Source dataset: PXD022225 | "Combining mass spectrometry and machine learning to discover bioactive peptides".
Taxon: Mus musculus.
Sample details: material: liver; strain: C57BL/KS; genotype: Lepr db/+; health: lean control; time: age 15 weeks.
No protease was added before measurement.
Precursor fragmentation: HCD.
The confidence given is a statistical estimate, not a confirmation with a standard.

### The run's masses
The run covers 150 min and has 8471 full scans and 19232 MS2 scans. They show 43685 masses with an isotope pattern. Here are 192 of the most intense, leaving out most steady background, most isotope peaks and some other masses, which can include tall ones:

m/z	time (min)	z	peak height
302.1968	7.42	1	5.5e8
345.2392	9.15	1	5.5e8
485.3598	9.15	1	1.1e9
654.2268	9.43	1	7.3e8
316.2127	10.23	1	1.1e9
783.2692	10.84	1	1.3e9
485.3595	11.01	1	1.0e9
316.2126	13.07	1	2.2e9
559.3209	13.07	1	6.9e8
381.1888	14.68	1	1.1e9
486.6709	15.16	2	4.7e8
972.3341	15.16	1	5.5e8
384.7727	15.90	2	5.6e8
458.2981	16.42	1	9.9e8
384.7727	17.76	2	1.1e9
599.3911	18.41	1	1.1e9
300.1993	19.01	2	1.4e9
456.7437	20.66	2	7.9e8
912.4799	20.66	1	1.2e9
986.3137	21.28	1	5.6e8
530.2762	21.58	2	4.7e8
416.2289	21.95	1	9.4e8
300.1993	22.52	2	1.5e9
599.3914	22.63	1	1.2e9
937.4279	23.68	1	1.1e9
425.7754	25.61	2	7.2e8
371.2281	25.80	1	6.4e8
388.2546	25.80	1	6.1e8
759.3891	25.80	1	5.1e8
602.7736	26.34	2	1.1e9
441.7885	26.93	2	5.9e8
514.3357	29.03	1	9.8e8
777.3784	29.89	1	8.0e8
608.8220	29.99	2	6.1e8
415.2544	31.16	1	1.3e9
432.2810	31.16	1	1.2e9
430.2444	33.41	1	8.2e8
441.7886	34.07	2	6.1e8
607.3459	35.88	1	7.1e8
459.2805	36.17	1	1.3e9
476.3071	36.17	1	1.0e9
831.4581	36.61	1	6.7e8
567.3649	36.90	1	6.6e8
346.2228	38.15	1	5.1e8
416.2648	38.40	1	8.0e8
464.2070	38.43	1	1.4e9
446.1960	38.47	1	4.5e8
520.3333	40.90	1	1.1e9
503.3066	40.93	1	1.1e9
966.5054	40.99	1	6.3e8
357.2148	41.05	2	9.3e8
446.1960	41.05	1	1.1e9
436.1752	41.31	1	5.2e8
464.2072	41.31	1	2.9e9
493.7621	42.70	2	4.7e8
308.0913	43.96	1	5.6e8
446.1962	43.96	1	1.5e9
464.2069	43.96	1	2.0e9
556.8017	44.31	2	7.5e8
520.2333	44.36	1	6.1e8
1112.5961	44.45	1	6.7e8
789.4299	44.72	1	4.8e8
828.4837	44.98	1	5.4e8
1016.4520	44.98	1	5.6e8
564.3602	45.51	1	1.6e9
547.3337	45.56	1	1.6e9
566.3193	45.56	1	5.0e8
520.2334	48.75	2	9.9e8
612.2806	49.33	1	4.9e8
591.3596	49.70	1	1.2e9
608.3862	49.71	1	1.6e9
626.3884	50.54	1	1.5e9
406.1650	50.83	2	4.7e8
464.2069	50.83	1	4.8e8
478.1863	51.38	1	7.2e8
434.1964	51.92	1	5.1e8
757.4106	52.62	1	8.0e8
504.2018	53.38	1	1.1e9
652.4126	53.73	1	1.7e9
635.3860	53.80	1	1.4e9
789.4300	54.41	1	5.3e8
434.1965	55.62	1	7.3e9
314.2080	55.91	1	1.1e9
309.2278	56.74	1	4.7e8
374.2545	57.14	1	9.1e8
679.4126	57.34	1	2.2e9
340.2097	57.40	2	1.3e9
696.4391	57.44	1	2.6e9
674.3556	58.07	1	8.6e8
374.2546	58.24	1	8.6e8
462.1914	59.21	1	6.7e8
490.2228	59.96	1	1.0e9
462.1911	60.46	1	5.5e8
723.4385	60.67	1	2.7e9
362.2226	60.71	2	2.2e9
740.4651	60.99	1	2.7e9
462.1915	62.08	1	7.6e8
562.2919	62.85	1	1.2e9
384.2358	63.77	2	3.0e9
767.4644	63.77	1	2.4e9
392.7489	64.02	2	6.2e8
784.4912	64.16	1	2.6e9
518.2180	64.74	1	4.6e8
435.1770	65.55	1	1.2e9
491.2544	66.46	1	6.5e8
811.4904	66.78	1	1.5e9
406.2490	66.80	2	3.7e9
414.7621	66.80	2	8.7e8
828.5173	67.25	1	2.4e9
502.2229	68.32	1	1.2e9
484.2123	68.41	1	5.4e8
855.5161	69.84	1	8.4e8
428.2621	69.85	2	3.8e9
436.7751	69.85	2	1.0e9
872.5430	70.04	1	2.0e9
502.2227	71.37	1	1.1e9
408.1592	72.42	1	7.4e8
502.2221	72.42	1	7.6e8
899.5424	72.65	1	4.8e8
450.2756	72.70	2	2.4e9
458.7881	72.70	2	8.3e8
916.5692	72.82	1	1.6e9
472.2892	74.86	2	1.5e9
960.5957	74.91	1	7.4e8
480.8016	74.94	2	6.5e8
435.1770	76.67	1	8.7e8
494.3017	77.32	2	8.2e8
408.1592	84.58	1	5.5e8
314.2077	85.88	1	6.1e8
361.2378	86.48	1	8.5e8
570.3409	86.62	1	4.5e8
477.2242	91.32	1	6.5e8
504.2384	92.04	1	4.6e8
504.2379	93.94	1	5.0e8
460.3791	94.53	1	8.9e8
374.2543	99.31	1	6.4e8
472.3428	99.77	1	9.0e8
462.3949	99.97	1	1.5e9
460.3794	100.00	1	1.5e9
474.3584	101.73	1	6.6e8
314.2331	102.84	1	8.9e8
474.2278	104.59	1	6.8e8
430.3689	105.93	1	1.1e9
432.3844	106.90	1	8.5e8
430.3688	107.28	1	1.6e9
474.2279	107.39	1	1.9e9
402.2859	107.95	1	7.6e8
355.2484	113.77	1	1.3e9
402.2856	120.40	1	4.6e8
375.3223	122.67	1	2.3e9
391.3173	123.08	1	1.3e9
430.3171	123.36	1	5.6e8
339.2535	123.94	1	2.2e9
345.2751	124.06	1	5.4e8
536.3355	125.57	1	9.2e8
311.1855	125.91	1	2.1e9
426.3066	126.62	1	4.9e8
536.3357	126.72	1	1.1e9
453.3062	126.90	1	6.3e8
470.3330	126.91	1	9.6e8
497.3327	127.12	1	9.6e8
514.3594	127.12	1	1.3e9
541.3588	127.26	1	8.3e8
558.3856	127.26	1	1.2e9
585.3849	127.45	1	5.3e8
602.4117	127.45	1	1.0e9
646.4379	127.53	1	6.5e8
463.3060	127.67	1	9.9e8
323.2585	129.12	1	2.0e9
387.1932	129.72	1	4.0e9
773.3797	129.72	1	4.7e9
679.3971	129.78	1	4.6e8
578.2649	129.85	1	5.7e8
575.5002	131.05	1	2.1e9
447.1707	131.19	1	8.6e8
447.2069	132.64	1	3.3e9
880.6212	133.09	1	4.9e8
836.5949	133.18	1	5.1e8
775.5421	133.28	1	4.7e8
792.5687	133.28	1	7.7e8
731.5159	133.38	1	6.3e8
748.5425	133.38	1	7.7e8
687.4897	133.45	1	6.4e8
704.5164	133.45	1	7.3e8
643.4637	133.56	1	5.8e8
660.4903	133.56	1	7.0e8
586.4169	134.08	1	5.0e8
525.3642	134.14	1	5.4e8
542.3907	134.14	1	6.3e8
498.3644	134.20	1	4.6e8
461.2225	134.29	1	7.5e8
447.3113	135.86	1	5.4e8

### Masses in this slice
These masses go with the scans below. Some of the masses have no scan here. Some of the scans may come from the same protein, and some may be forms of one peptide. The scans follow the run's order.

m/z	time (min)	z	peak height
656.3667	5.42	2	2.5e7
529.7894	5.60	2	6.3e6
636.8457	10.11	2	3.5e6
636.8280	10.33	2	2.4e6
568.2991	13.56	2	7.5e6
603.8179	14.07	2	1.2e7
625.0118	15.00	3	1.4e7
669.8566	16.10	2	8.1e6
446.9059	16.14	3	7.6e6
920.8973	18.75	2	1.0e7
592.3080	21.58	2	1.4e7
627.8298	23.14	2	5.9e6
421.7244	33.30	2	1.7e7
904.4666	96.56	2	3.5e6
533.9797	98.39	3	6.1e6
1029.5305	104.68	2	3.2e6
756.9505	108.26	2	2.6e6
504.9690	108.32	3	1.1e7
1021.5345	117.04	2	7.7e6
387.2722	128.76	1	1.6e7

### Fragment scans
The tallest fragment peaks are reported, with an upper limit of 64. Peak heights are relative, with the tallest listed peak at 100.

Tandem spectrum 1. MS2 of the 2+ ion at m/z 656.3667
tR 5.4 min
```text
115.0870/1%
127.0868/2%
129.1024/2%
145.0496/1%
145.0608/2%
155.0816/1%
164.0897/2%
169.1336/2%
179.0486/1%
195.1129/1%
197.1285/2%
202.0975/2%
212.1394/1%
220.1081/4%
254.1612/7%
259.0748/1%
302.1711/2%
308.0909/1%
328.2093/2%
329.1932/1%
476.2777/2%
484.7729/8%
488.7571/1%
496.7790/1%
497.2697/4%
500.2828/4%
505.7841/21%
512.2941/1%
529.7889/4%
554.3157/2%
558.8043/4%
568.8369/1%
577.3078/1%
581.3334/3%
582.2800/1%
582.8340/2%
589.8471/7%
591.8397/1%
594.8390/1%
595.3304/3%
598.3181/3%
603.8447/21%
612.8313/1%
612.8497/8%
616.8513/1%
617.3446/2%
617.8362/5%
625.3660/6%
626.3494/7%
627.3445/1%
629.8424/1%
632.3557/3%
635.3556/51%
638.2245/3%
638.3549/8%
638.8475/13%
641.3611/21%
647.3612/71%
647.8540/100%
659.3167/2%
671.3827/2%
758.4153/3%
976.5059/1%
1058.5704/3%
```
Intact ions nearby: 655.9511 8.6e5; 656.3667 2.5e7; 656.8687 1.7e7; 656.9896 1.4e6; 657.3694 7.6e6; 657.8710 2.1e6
Interpreted peaks:
302.1711: y3+
671.3827: y7+
758.4153: y8+
1058.5704: y11+
529.7889: y11++
254.1612: b2+
554.3157: b5+
505.7841: b10++
603.8447: b12++
496.7790: b10-H2O++
497.2697: b10-NH3++
594.8390: b12-H2O++
595.3304: b12-NH3++
647.3612: p-H2O++
647.8540: p-NH3++
145.0608: int GS
169.1336: int PV-CO
197.1285: int PV
Best candidate: PRGSRSAAARPVS, fairly confident, 90%
Source protein: Coiled-coil-helix-coiled-coil-helix domain containing 10 (Chchd10, Q7TNL9)

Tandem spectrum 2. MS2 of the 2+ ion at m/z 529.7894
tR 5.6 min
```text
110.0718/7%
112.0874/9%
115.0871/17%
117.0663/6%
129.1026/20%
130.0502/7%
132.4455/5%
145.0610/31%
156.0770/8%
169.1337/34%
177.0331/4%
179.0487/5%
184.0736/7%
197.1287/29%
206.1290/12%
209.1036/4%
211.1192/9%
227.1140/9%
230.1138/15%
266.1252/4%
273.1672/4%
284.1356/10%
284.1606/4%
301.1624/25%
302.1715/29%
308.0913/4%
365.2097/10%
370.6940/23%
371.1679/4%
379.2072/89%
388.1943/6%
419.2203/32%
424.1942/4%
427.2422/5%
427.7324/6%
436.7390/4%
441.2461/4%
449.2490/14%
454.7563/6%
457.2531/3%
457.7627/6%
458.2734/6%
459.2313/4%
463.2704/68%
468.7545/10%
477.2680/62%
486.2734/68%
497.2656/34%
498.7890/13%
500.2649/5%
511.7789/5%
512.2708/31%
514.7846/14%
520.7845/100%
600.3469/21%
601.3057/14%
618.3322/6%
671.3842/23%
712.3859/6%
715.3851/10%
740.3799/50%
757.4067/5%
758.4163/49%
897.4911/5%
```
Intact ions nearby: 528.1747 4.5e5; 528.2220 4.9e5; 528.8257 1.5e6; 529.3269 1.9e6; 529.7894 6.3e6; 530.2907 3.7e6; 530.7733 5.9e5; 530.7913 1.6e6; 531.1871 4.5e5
Relative to scan 1, the neutral mass is about 253.15 Da lighter. Shared peaks include scan 1's y3+, y7+ and y8+. Shifted by that mass, divided by the ion's charge: that scan's b5+ to 301.1624 (b3+ here), b10++ to 379.2072 (b8++ here), b12++ to 477.2680 (b10++ here).
Interpreted peaks:
302.1715: y3+
458.2734: y4+
600.3469: y6+
671.3842: y7+
758.4163: y8+
457.7627: y9++
145.0610: b2+
301.1624: b3+
388.1943: b4+
459.2313: b5+
601.3057: b7+
757.4067: b8+
379.2072: b8++
427.7324: b9++
477.2680: b10++
284.1606: y3-H2O+
441.2461: y4-NH3+
897.4911: y9-NH3+
449.2490: y9-NH3++
284.1356: b3-NH3+
371.1679: b4-NH3+
740.3799: b8-NH3+
370.6940: b8-NH3++
419.2203: b9-NH3++
468.7545: b10-NH3++
117.0663: a2+
273.1672: a3+
520.7845: p-H2O++
169.1337: int PV-CO
197.1287: int PV
230.1138: int SAA
112.0874: immonium R-NH3
Best candidate: GSRSAAARPVS, confident, 99%
Source protein: Coiled-coil-helix-coiled-coil-helix domain containing 10 (Chchd10, Q7TNL9)

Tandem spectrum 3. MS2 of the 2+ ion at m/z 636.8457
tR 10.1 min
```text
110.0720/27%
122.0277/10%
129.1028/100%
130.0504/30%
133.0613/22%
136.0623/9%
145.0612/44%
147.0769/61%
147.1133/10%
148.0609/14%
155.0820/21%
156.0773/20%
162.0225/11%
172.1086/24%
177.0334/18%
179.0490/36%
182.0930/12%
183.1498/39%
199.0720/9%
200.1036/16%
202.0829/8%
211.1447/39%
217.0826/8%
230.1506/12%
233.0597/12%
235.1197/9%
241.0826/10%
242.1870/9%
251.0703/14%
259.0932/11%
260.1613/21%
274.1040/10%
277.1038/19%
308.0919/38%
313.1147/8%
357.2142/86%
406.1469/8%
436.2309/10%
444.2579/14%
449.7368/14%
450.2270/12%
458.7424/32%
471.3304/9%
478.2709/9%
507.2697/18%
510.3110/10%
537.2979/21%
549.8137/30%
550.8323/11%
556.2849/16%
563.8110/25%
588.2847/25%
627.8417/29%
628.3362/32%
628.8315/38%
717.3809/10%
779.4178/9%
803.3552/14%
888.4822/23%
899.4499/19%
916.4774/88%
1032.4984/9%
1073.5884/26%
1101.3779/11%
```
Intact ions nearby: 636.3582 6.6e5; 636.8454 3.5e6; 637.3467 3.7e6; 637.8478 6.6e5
Interpreted peaks:
147.0769: y1+
260.1613: y2+
357.2142: y3+
1073.5884: y10+
537.2979: y10++
200.1036: b2+
779.4178: b8+
916.4774: b9+
458.7424: b9++
507.2697: b10++
563.8110: b11++
130.0504: y1-NH3+
182.0930: b2-H2O+
899.4499: b9-NH3+
449.7368: b9-H2O++
450.2270: b9-NH3++
172.1086: a2+
888.4822: a9+
627.8417: p-H2O++
628.3362: p-NH3++
183.1498: int PL-CO
211.1447: int PL
235.1197: int HP
110.0720: immonium H
Best candidate: QAPARPASHPLQ, fairly confident, 90%
Source protein: Coiled-coil-helix-coiled-coil-helix domain containing 10 (Chchd10, Q7TNL9)

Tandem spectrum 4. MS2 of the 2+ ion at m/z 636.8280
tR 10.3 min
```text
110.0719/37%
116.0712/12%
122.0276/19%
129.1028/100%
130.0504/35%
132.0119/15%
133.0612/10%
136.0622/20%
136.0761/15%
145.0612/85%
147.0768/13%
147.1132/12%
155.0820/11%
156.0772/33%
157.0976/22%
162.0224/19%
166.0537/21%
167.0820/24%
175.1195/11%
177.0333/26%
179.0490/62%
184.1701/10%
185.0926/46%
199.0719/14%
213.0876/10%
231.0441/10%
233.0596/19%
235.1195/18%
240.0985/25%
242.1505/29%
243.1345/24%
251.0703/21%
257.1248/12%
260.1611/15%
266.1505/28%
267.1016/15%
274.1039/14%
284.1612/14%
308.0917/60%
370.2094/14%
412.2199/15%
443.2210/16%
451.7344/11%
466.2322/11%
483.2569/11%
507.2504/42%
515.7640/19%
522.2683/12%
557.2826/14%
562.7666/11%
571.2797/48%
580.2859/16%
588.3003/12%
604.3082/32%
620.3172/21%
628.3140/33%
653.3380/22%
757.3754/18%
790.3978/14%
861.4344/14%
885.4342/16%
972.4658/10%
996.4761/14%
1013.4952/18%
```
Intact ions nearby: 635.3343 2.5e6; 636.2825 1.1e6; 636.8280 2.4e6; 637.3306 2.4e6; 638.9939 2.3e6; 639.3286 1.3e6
Interpreted peaks:
260.1611: y2+
653.3380: y5+
790.3978: y6+
861.4344: y7+
588.3003: y10++
185.0926: b2+
284.1612: b3+
412.2199: b4+
483.2569: b5+
620.3172: b6+
757.3754: b7+
885.4342: b8+
443.2210: b8++
1013.4952: b9+
507.2504: b9++
571.2797: b10++
242.1505: y2-H2O+
243.1345: y2-NH3+
370.2094: y3-H2O+
972.4658: y8-NH3+
167.0820: b2-H2O+
266.1505: b3-H2O+
466.2322: b5-NH3+
996.4761: b9-NH3+
562.7666: b10-NH3++
157.0976: a2+
628.3140: p-NH3++
110.0719: immonium H
Best candidate: PSVQAHHQQQL, confident, 99%
Source protein: Ataxin-2 (Atxn2, O70305)

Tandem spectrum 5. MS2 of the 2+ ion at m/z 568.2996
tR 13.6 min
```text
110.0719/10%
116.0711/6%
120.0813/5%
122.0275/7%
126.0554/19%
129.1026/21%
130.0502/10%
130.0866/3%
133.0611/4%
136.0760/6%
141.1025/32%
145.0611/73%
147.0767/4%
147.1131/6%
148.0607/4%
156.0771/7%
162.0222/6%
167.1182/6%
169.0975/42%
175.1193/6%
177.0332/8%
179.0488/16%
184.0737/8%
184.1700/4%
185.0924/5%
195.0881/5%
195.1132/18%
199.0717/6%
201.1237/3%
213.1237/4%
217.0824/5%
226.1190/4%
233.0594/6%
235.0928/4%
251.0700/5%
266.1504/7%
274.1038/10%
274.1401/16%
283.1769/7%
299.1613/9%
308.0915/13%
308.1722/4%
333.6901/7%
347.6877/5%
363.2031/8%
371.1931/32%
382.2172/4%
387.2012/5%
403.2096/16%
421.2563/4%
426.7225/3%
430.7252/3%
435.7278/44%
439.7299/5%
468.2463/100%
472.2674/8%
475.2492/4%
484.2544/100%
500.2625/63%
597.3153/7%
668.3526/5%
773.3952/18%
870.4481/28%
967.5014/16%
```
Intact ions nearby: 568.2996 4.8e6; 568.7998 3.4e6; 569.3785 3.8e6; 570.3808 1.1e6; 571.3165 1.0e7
Interpreted peaks:
274.1401: y3+
371.1931: y4+
468.2463: y5+
773.3952: y8+
387.2012: y8++
870.4481: y9+
435.7278: y9++
967.5014: y10+
484.2544: y10++
169.0975: b2+
266.1504: b3+
363.2031: b4+
668.3526: b7+
426.7225: y9-H2O++
475.2492: y10-H2O++
141.1025: a2+
167.1182: int PP-CO
185.0924: int PS
195.1132: int PP
403.2096: int PPAH
500.2625: int PPPAH
597.3153: int PPPAHP
110.0719: immonium H
Best candidate: PAPPPAHPPPSA, fairly confident, 90%
Source protein: Coiled-coil-helix-coiled-coil-helix domain containing 10 (Chchd10, Q7TNL9)

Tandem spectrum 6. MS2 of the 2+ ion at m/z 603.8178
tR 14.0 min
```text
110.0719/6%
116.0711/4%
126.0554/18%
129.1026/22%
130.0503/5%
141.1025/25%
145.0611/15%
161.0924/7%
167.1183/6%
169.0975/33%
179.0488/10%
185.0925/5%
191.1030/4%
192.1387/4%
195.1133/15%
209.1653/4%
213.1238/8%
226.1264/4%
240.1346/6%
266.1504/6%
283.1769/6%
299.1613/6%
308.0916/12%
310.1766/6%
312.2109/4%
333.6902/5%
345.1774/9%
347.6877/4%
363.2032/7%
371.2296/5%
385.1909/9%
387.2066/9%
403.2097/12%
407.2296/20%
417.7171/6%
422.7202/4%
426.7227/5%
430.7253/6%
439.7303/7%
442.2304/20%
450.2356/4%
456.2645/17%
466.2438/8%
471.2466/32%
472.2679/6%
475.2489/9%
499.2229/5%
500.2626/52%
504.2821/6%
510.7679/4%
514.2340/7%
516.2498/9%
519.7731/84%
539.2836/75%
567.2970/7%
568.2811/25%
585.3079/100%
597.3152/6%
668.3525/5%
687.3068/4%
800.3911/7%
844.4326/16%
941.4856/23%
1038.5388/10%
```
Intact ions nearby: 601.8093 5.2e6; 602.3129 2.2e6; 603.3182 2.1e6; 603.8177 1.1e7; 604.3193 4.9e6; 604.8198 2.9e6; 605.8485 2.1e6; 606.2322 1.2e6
Relative to scan 5, this peptide measures about 71.04 Da heavier. Shared peaks include scan 5's b2+, b3+, b4+ and b7+. Shifted by that mass, divided by the ion's charge: scan 5's y3+ to 345.1774 (y4+ here), y4+ to 442.2304 (y5+ here), y5+ to 539.2836 (y6+ here), y8+ to 844.4326 (y9+ here), y8++ to 422.7202 (y9++ here).
Interpreted peaks:
161.0924: y2+
345.1774: y4+
442.2304: y5+
539.2836: y6+
844.4326: y9+
422.7202: y9++
941.4856: y10+
471.2466: y10++
1038.5388: y11+
519.7731: y11++
169.0975: b2+
266.1504: b3+
363.2032: b4+
668.3525: b7+
510.7679: y11-H2O++
141.1025: a2+
167.1183: int PP-CO
185.0925: int PS
195.1133: int PP
403.2097: int PPAH
450.2356: int PPPSA
500.2626: int PPPAH
597.3152: int PPPAHP
110.0719: immonium H
Best candidate: PAPPPAHPPPSAA, confident, 98%
Source protein: Coiled-coil-helix-coiled-coil-helix domain containing 10 (Chchd10, Q7TNL9)

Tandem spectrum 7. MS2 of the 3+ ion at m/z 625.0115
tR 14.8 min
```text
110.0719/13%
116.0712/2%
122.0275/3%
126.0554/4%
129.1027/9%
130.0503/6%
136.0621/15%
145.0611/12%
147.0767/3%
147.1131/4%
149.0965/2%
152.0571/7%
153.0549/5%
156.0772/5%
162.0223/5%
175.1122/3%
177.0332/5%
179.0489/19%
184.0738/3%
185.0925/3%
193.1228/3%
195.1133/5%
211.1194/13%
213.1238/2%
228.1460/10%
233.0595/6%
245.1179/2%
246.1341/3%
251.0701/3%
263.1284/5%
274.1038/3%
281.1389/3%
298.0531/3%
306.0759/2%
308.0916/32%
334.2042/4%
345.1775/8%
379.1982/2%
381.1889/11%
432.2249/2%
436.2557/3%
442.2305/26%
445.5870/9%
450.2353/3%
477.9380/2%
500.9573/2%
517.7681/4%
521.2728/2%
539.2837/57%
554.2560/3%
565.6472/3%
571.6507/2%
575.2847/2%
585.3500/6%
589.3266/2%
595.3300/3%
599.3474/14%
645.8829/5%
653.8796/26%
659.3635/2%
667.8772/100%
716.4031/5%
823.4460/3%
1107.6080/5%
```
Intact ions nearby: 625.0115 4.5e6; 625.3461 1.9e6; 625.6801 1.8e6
Relative to scan 6, this peptide measures about 666.39 Da heavier. The peaks in common include that scan's y4+, y5+ and y6+.
Interpreted peaks:
345.1775: y4+
442.2305: y5+
539.2837: y6+
823.4460: y17++
228.1460: b2+
334.2042: b6++
599.3474: b12++
667.8772: b13++
716.4031: b14++
521.2728: y6-H2O+
211.1194: b2-NH3+
659.3635: b13-NH3++
185.0925: int PS
195.1133: int PP
379.1982: int PPPS
450.2353: int PPPSA
110.0719: immonium H
Best candidate: ARPVSRPAPPPAHPPPSAA, fairly confident, 90%
Source protein: Coiled-coil-helix-coiled-coil-helix domain containing 10 (Chchd10, Q7TNL9)

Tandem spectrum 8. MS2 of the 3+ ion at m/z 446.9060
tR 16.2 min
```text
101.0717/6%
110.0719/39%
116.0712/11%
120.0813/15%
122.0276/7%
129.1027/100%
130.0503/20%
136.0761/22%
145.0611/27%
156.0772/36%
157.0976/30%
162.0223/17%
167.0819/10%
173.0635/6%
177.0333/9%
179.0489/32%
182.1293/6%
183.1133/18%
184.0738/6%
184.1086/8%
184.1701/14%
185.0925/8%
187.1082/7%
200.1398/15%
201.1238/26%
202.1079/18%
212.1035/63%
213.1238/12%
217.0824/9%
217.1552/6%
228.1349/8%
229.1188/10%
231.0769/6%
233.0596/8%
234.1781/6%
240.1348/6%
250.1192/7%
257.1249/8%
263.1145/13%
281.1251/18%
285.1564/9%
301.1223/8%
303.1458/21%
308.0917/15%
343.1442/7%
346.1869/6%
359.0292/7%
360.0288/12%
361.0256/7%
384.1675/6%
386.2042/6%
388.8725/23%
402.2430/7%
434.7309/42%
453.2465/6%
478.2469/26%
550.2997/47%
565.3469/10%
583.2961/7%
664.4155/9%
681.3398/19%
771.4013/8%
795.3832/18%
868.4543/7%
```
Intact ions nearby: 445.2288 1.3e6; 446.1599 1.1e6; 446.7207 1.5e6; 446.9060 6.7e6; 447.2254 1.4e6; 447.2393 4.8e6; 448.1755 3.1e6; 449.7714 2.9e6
Interpreted peaks:
156.0772: y1+
257.1249: y2+
771.4013: y7+
386.2042: y7++
868.4543: y8+
434.7309: y8++
478.2469: y9++
157.0976: b2+
285.1564: b3+
583.2961: y11-NH3++
453.2465: b5-H2O+
550.2997: b6-H2O+
129.1027: a2+
101.0717: immonium Q
110.0719: immonium H
Best candidate: GVQVSPSGEKITH, confident, 99%
Source protein: NADH dehydrogenase [ubiquinone] iron-sulfur protein 6, mitochondrial (Ndufs6, P52503)

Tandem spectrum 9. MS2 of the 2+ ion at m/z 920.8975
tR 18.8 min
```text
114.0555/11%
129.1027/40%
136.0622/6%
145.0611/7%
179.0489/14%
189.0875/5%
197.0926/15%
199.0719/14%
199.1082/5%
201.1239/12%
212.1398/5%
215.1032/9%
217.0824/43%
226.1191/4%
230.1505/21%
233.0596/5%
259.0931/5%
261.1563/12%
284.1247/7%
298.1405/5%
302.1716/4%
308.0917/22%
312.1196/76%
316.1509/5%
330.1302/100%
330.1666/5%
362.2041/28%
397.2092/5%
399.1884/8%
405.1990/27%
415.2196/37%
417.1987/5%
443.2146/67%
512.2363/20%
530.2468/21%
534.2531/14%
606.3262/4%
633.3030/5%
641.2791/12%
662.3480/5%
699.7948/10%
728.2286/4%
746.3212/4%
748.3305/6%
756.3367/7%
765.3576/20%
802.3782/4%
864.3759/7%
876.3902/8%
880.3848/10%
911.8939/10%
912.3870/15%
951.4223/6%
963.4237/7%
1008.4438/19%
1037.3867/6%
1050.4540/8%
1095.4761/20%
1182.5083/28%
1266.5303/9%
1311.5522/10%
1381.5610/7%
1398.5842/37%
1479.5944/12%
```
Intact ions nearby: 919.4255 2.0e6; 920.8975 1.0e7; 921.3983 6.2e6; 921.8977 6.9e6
Interpreted peaks:
261.1563: y2+
362.2041: y3+
534.2531: y5+
662.3480: y6+
765.3576: y7+
880.3848: y8+
951.4223: y9+
1008.4438: y10+
1095.4761: y11+
1182.5083: y12+
1311.5522: y13+
1398.5842: y14+
699.7948: y14++
756.3367: y15++
864.3759: y17++
114.0555: b1+
215.1032: b2+
330.1302: b3+
443.2146: b4+
530.2468: b5+
746.3212: b7+
1479.5944: b15+
748.3305: y7-NH3+
1381.5610: y14-NH3+
197.0926: b2-H2O+
312.1196: b3-H2O+
512.2363: b5-H2O+
641.2791: b6-H2O+
415.2196: a4+
911.8939: p-H2O++
912.3870: p-NH3++
145.0611: int SG
189.0875: int TD-CO
199.0719: int TD-H2O
201.1239: int IS
212.1398: int TK-H2O
217.0824: int TD
230.1505: int TK
298.1405: int DIS-H2O
316.1509: int DIS
330.1666: int TDI
417.1987: int TDIS
Best candidate: [Acetyl]-ATDISESSGADCKGDTKN, confident, 99%
Source protein: Density-regulated protein (Denr, Q9CQJ6)

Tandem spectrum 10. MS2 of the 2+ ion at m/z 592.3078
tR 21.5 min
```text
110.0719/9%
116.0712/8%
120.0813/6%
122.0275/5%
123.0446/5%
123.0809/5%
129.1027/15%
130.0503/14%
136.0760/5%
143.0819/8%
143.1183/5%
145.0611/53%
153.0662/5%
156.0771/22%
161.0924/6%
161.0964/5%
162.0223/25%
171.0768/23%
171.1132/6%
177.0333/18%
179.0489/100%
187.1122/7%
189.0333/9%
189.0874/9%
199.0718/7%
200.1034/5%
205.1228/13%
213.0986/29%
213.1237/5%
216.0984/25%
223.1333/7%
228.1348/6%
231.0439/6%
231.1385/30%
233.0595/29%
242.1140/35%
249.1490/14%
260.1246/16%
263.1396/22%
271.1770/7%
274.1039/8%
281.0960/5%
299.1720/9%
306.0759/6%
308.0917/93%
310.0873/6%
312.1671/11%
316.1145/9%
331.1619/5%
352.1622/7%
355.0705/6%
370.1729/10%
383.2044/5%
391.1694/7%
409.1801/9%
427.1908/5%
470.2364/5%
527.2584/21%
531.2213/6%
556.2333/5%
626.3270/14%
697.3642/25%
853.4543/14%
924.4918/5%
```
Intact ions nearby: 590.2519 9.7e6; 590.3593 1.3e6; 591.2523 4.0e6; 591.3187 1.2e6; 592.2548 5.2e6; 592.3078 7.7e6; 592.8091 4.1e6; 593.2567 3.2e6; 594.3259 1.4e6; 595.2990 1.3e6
Interpreted peaks:
156.0771: y1+
213.0986: y2+
312.1671: y3+
383.2044: y4+
470.2364: y5+
527.2584: y6+
626.3270: y7+
697.3642: y8+
853.4543: y10+
924.4918: y11+
189.0874: b2+
260.1246: b3+
331.1619: b4+
171.0768: b2-H2O+
242.1140: b3-H2O+
370.1729: b5-H2O+
161.0924: a2+
200.1034: int AAG
216.0984: int GSA
228.1348: int AGV
299.1720: int AAGV
110.0719: immonium H
Best candidate: STAAGVAVGSAVGH, confident, 99%
Source protein: Coiled-coil-helix-coiled-coil-helix domain containing 10 (Chchd10, Q7TNL9)

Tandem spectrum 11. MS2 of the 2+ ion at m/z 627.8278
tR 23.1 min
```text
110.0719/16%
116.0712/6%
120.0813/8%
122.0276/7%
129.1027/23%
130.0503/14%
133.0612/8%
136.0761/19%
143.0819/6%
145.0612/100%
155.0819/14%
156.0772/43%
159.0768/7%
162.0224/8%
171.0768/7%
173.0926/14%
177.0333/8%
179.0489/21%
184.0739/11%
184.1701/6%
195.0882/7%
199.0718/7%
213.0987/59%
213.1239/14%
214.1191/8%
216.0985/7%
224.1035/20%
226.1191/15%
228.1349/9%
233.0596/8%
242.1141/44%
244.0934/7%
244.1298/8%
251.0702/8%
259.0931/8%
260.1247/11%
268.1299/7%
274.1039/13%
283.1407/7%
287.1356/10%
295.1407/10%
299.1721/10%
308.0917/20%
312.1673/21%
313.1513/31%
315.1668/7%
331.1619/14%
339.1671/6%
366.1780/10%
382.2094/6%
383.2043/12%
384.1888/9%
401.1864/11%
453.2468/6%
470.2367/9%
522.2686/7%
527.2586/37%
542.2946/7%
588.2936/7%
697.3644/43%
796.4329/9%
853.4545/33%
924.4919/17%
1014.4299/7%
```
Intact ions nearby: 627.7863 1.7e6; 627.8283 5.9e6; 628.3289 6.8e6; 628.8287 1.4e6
Compared with scan 10, the neutral mass is about 71.04 Da heavier. Recurring here: that scan's y2+, y3+, y4+, y5+, y6+, y8+, y10+ and y11+. Shifted by that mass: that scan's b2+ to 260.1247 (b3+ here), b3+ to 331.1619 (b4+ here).
Interpreted peaks:
156.0772: y1+
213.0987: y2+
312.1673: y3+
383.2043: y4+
470.2367: y5+
527.2586: y6+
697.3644: y8+
796.4329: y9+
853.4545: y10+
924.4919: y11+
159.0768: b2+
260.1247: b3+
331.1619: b4+
195.0882: y2-H2O+
242.1141: b3-H2O+
313.1513: b4-H2O+
384.1888: b5-H2O+
143.0819: int AA
145.0612: int GS
155.0819: int TA-H2O
173.0926: int TA
216.0985: int GSA
226.1191: int TAA-H2O
228.1349: int AGV
244.1298: int TAA
299.1721: int AAGV
315.1668: int AVGS
110.0719: immonium H
Best candidate: ASTAAGVAVGSAVGH, confident, 99%
Source protein: Coiled-coil-helix-coiled-coil-helix domain containing 10 (Chchd10, Q7TNL9)

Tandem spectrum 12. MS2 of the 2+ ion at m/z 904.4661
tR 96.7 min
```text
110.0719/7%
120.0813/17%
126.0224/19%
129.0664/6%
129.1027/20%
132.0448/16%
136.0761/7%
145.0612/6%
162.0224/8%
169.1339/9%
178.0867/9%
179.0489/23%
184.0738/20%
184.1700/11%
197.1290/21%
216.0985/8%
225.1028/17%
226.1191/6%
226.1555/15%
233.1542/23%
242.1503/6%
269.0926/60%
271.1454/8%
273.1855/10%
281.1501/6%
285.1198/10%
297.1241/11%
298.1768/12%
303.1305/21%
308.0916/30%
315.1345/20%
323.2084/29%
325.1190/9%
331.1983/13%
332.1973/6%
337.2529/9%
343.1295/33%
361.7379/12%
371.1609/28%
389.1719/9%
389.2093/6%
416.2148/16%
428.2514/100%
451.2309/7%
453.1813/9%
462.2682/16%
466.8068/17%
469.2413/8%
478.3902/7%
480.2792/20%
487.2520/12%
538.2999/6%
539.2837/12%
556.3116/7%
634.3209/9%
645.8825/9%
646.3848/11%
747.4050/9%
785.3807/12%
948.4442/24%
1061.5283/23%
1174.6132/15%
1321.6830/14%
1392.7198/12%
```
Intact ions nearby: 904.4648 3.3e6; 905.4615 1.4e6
Interpreted peaks:
331.1983: y3+
428.2514: y4+
556.3116: y5+
785.3807: y7+
948.4442: y8+
1061.5283: y9+
1174.6132: y10+
1321.6830: y11+
1392.7198: y12+
303.1305: b3+
416.2148: b4+
487.2520: b5+
634.3209: b6+
747.4050: b7+
538.2999: y5-H2O+
539.2837: y5-NH3+
285.1198: b3-H2O+
469.2413: b5-H2O+
323.2084: int PPK
332.1973: int LAF
120.0813: immonium F
136.0761: immonium Y
Best candidate: SSQLAFLLYNDQPPKS, confident, 99%
Source protein: Deoxyribonuclease-2-alpha (Dnase2, P56542)

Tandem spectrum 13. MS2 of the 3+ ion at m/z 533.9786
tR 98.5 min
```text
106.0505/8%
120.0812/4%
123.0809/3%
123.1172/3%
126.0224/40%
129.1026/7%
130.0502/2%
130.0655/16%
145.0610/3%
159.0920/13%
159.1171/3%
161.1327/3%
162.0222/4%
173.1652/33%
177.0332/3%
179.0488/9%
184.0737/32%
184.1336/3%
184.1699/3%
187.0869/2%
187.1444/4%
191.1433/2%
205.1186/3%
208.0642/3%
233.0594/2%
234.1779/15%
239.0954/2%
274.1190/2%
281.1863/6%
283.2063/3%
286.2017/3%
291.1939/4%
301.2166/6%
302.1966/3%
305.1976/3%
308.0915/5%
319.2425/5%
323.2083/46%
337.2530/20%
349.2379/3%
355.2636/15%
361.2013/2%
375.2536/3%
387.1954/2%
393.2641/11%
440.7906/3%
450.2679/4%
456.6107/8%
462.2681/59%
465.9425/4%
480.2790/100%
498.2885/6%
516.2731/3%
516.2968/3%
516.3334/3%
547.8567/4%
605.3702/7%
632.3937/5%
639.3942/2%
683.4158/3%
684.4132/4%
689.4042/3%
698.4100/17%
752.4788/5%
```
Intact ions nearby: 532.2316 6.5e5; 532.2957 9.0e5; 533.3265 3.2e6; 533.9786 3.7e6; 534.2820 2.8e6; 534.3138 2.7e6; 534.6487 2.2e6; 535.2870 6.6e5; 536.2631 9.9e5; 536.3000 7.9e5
Interpreted peaks:
106.0505: y1+
205.1186: y2+
639.3942: b6+
752.4788: b7+
440.7906: b8++
547.8567: b10++
605.3702: b11++
698.4100: b12++
689.4042: b12-H2O++
159.0920: immonium W
Best candidate: [Acetyl]-AGRKLALKTIDWVS, fairly confident, 90%
Source protein: ATP synthase peripheral stalk subunit d, mitochondrial (Atp5pd, Q9DCX2)

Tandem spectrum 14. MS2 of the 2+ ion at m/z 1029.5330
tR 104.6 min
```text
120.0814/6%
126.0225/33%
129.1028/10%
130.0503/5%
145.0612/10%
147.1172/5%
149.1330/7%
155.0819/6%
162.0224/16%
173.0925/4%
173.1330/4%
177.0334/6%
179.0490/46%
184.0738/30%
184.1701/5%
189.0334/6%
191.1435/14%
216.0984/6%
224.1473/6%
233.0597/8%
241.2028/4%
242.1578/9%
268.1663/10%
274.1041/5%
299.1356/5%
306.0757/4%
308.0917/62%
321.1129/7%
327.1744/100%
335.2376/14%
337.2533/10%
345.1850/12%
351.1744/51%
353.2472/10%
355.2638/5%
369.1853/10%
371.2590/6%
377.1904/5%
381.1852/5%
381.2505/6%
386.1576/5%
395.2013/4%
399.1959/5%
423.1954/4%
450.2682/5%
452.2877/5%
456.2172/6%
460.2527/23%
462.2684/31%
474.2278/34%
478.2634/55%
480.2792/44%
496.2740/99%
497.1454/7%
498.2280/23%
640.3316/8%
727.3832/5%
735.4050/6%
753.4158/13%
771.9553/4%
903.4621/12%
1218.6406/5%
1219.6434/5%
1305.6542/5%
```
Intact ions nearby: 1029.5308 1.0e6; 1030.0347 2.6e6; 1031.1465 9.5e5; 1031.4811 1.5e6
Interpreted peaks:
903.4621: y10+
1305.6542: y14+
173.0925: b2+
640.3316: b7+
753.4158: b8+
155.0819: b2-H2O+
735.4050: b8-H2O+
120.0814: immonium F
Best candidate: ATEAPGLIPSFAPGVGM[Oxidation]GVLGT, tentative, 60%
Source protein: Ubiquilin-2 (Ubqln2, Q9QZM0), if the peptide is right

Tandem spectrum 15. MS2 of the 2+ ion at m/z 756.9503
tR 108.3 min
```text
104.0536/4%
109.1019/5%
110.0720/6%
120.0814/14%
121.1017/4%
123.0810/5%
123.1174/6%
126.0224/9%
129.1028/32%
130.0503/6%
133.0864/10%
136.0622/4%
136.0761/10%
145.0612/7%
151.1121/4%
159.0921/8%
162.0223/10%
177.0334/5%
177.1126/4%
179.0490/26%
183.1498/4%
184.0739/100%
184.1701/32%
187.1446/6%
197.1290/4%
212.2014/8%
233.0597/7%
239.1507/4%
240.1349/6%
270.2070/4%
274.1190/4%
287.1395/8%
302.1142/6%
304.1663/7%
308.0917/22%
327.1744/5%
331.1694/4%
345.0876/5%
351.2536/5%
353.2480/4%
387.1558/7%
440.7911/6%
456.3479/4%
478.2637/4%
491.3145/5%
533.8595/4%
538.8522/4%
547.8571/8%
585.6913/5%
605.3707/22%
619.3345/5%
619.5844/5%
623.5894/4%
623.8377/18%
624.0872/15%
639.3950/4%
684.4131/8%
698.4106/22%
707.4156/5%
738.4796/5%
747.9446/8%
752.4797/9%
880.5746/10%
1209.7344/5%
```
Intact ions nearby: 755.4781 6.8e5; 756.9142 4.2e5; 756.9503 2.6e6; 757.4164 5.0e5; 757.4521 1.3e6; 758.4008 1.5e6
Compared with scan 13, this peptide measures about 87.03 Da lighter. Recurring here: that scan's b6+, b7+, b8++, b10++, b11++ and b12++.
Interpreted peaks:
304.1663: y2+
327.1744: b3+
639.3950: b6+
752.4797: b7+
880.5746: b8+
440.7911: b8++
491.3145: b9++
547.8571: b10++
1209.7344: b11+
605.3707: b11++
698.4106: b12++
538.8522: b10-H2O++
747.9446: p-H2O++
159.0921: immonium W
Best candidate: [Acetyl]-AGRKLALKTIDWV, confident, 99%
Source protein: ATP synthase peripheral stalk subunit d, mitochondrial (Atp5pd, Q9DCX2)

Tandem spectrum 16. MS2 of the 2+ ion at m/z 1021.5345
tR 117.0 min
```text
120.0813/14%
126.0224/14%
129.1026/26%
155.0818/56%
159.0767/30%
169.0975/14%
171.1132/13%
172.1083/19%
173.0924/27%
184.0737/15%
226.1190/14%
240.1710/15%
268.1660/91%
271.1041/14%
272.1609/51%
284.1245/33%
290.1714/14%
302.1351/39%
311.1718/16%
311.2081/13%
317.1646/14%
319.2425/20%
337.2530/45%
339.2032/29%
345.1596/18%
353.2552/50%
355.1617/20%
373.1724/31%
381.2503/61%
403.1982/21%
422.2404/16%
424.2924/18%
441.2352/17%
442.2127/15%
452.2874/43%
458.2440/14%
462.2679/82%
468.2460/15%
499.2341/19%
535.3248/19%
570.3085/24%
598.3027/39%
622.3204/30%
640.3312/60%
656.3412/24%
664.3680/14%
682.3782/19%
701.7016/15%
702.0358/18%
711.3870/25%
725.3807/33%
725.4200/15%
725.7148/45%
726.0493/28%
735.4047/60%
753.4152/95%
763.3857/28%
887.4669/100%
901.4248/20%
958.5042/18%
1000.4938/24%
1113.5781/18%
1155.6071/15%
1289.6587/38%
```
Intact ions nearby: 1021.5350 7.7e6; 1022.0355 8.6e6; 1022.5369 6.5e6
Interpreted peaks:
290.1714: y3+
887.4669: y10+
958.5042: y11+
1289.6587: y14+
173.0924: b2+
302.1351: b3+
373.1724: b4+
640.3312: b7+
753.4152: b8+
1155.6071: b12+
159.0767: y2-H2O+
272.1609: y3-H2O+
155.0818: b2-H2O+
284.1245: b3-H2O+
355.1617: b4-H2O+
622.3204: b7-H2O+
735.4047: b8-H2O+
725.4200: a8+
226.1190: int APG
268.1660: int PGL
311.1718: int PGVG
339.2032: int APGL
345.1596: int GVGM
381.2503: int PGLI
403.1982: int PSFA
442.2127: int PGVGM
499.2341: int PGVGMG
120.0813: immonium F
Best candidate: ATEAPGLIPSFAPGVGMGVLGT, fairly confident, 90%
Source protein: Ubiquilin-2 (Ubqln2, Q9QZM0)

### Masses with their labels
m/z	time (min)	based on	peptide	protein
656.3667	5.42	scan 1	PRGSRSAAARPVS	Chchd10
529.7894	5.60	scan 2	GSRSAAARPVS	Chchd10
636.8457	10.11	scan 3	QAPARPASHPLQ	Chchd10
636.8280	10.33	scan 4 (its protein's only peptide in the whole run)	PSVQAHHQQQL	Atxn2 (rests on one peptide)
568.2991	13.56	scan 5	PAPPPAHPPPSA	Chchd10
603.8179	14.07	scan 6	PAPPPAHPPPSAA	Chchd10
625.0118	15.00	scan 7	ARPVSRPAPPPAHPPPSAA	Chchd10
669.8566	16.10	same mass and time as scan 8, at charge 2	GVQVSPSGEKITH	Ndufs6
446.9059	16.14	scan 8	GVQVSPSGEKITH	Ndufs6
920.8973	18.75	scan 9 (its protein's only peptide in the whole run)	[Acetyl]-ATDISESSGADCKGDTKN	Denr (rests on one peptide)
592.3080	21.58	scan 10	STAAGVAVGSAVGH	Chchd10
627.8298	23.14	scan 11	ASTAAGVAVGSAVGH	Chchd10
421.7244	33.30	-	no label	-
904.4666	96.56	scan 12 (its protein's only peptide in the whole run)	SSQLAFLLYNDQPPKS	Dnase2 (rests on one peptide)
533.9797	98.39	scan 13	[Acetyl]-AGRKLALKTIDWVS	Atp5pd
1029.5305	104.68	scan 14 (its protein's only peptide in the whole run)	ATEAPGLIPSFAPGVGM[Oxidation]GVLGT (uncertain)	Ubqln2, if the peptide is right (rests on one peptide)
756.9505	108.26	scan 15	[Acetyl]-AGRKLALKTIDWV	Atp5pd
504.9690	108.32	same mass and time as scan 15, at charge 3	[Acetyl]-AGRKLALKTIDWV	Atp5pd
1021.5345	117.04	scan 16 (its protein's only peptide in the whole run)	ATEAPGLIPSFAPGVGMGVLGT	Ubqln2 (rests on one peptide)
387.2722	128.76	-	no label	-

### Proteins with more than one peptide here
- Scans 1, 2, 3, 5, 6, 7, 10 and 11: 8 peptides of Coiled-coil-helix-coiled-coil-helix domain containing 10 (Chchd10, Q7TNL9). These scans cover residues 2-28, 45-59 and 83-94 of its 138 residues.
- Scans 13 and 15: 2 peptides of ATP synthase peripheral stalk subunit d, mitochondrial (Atp5pd, Q9DCX2). These scans cover residues 2-15 of its 161 residues.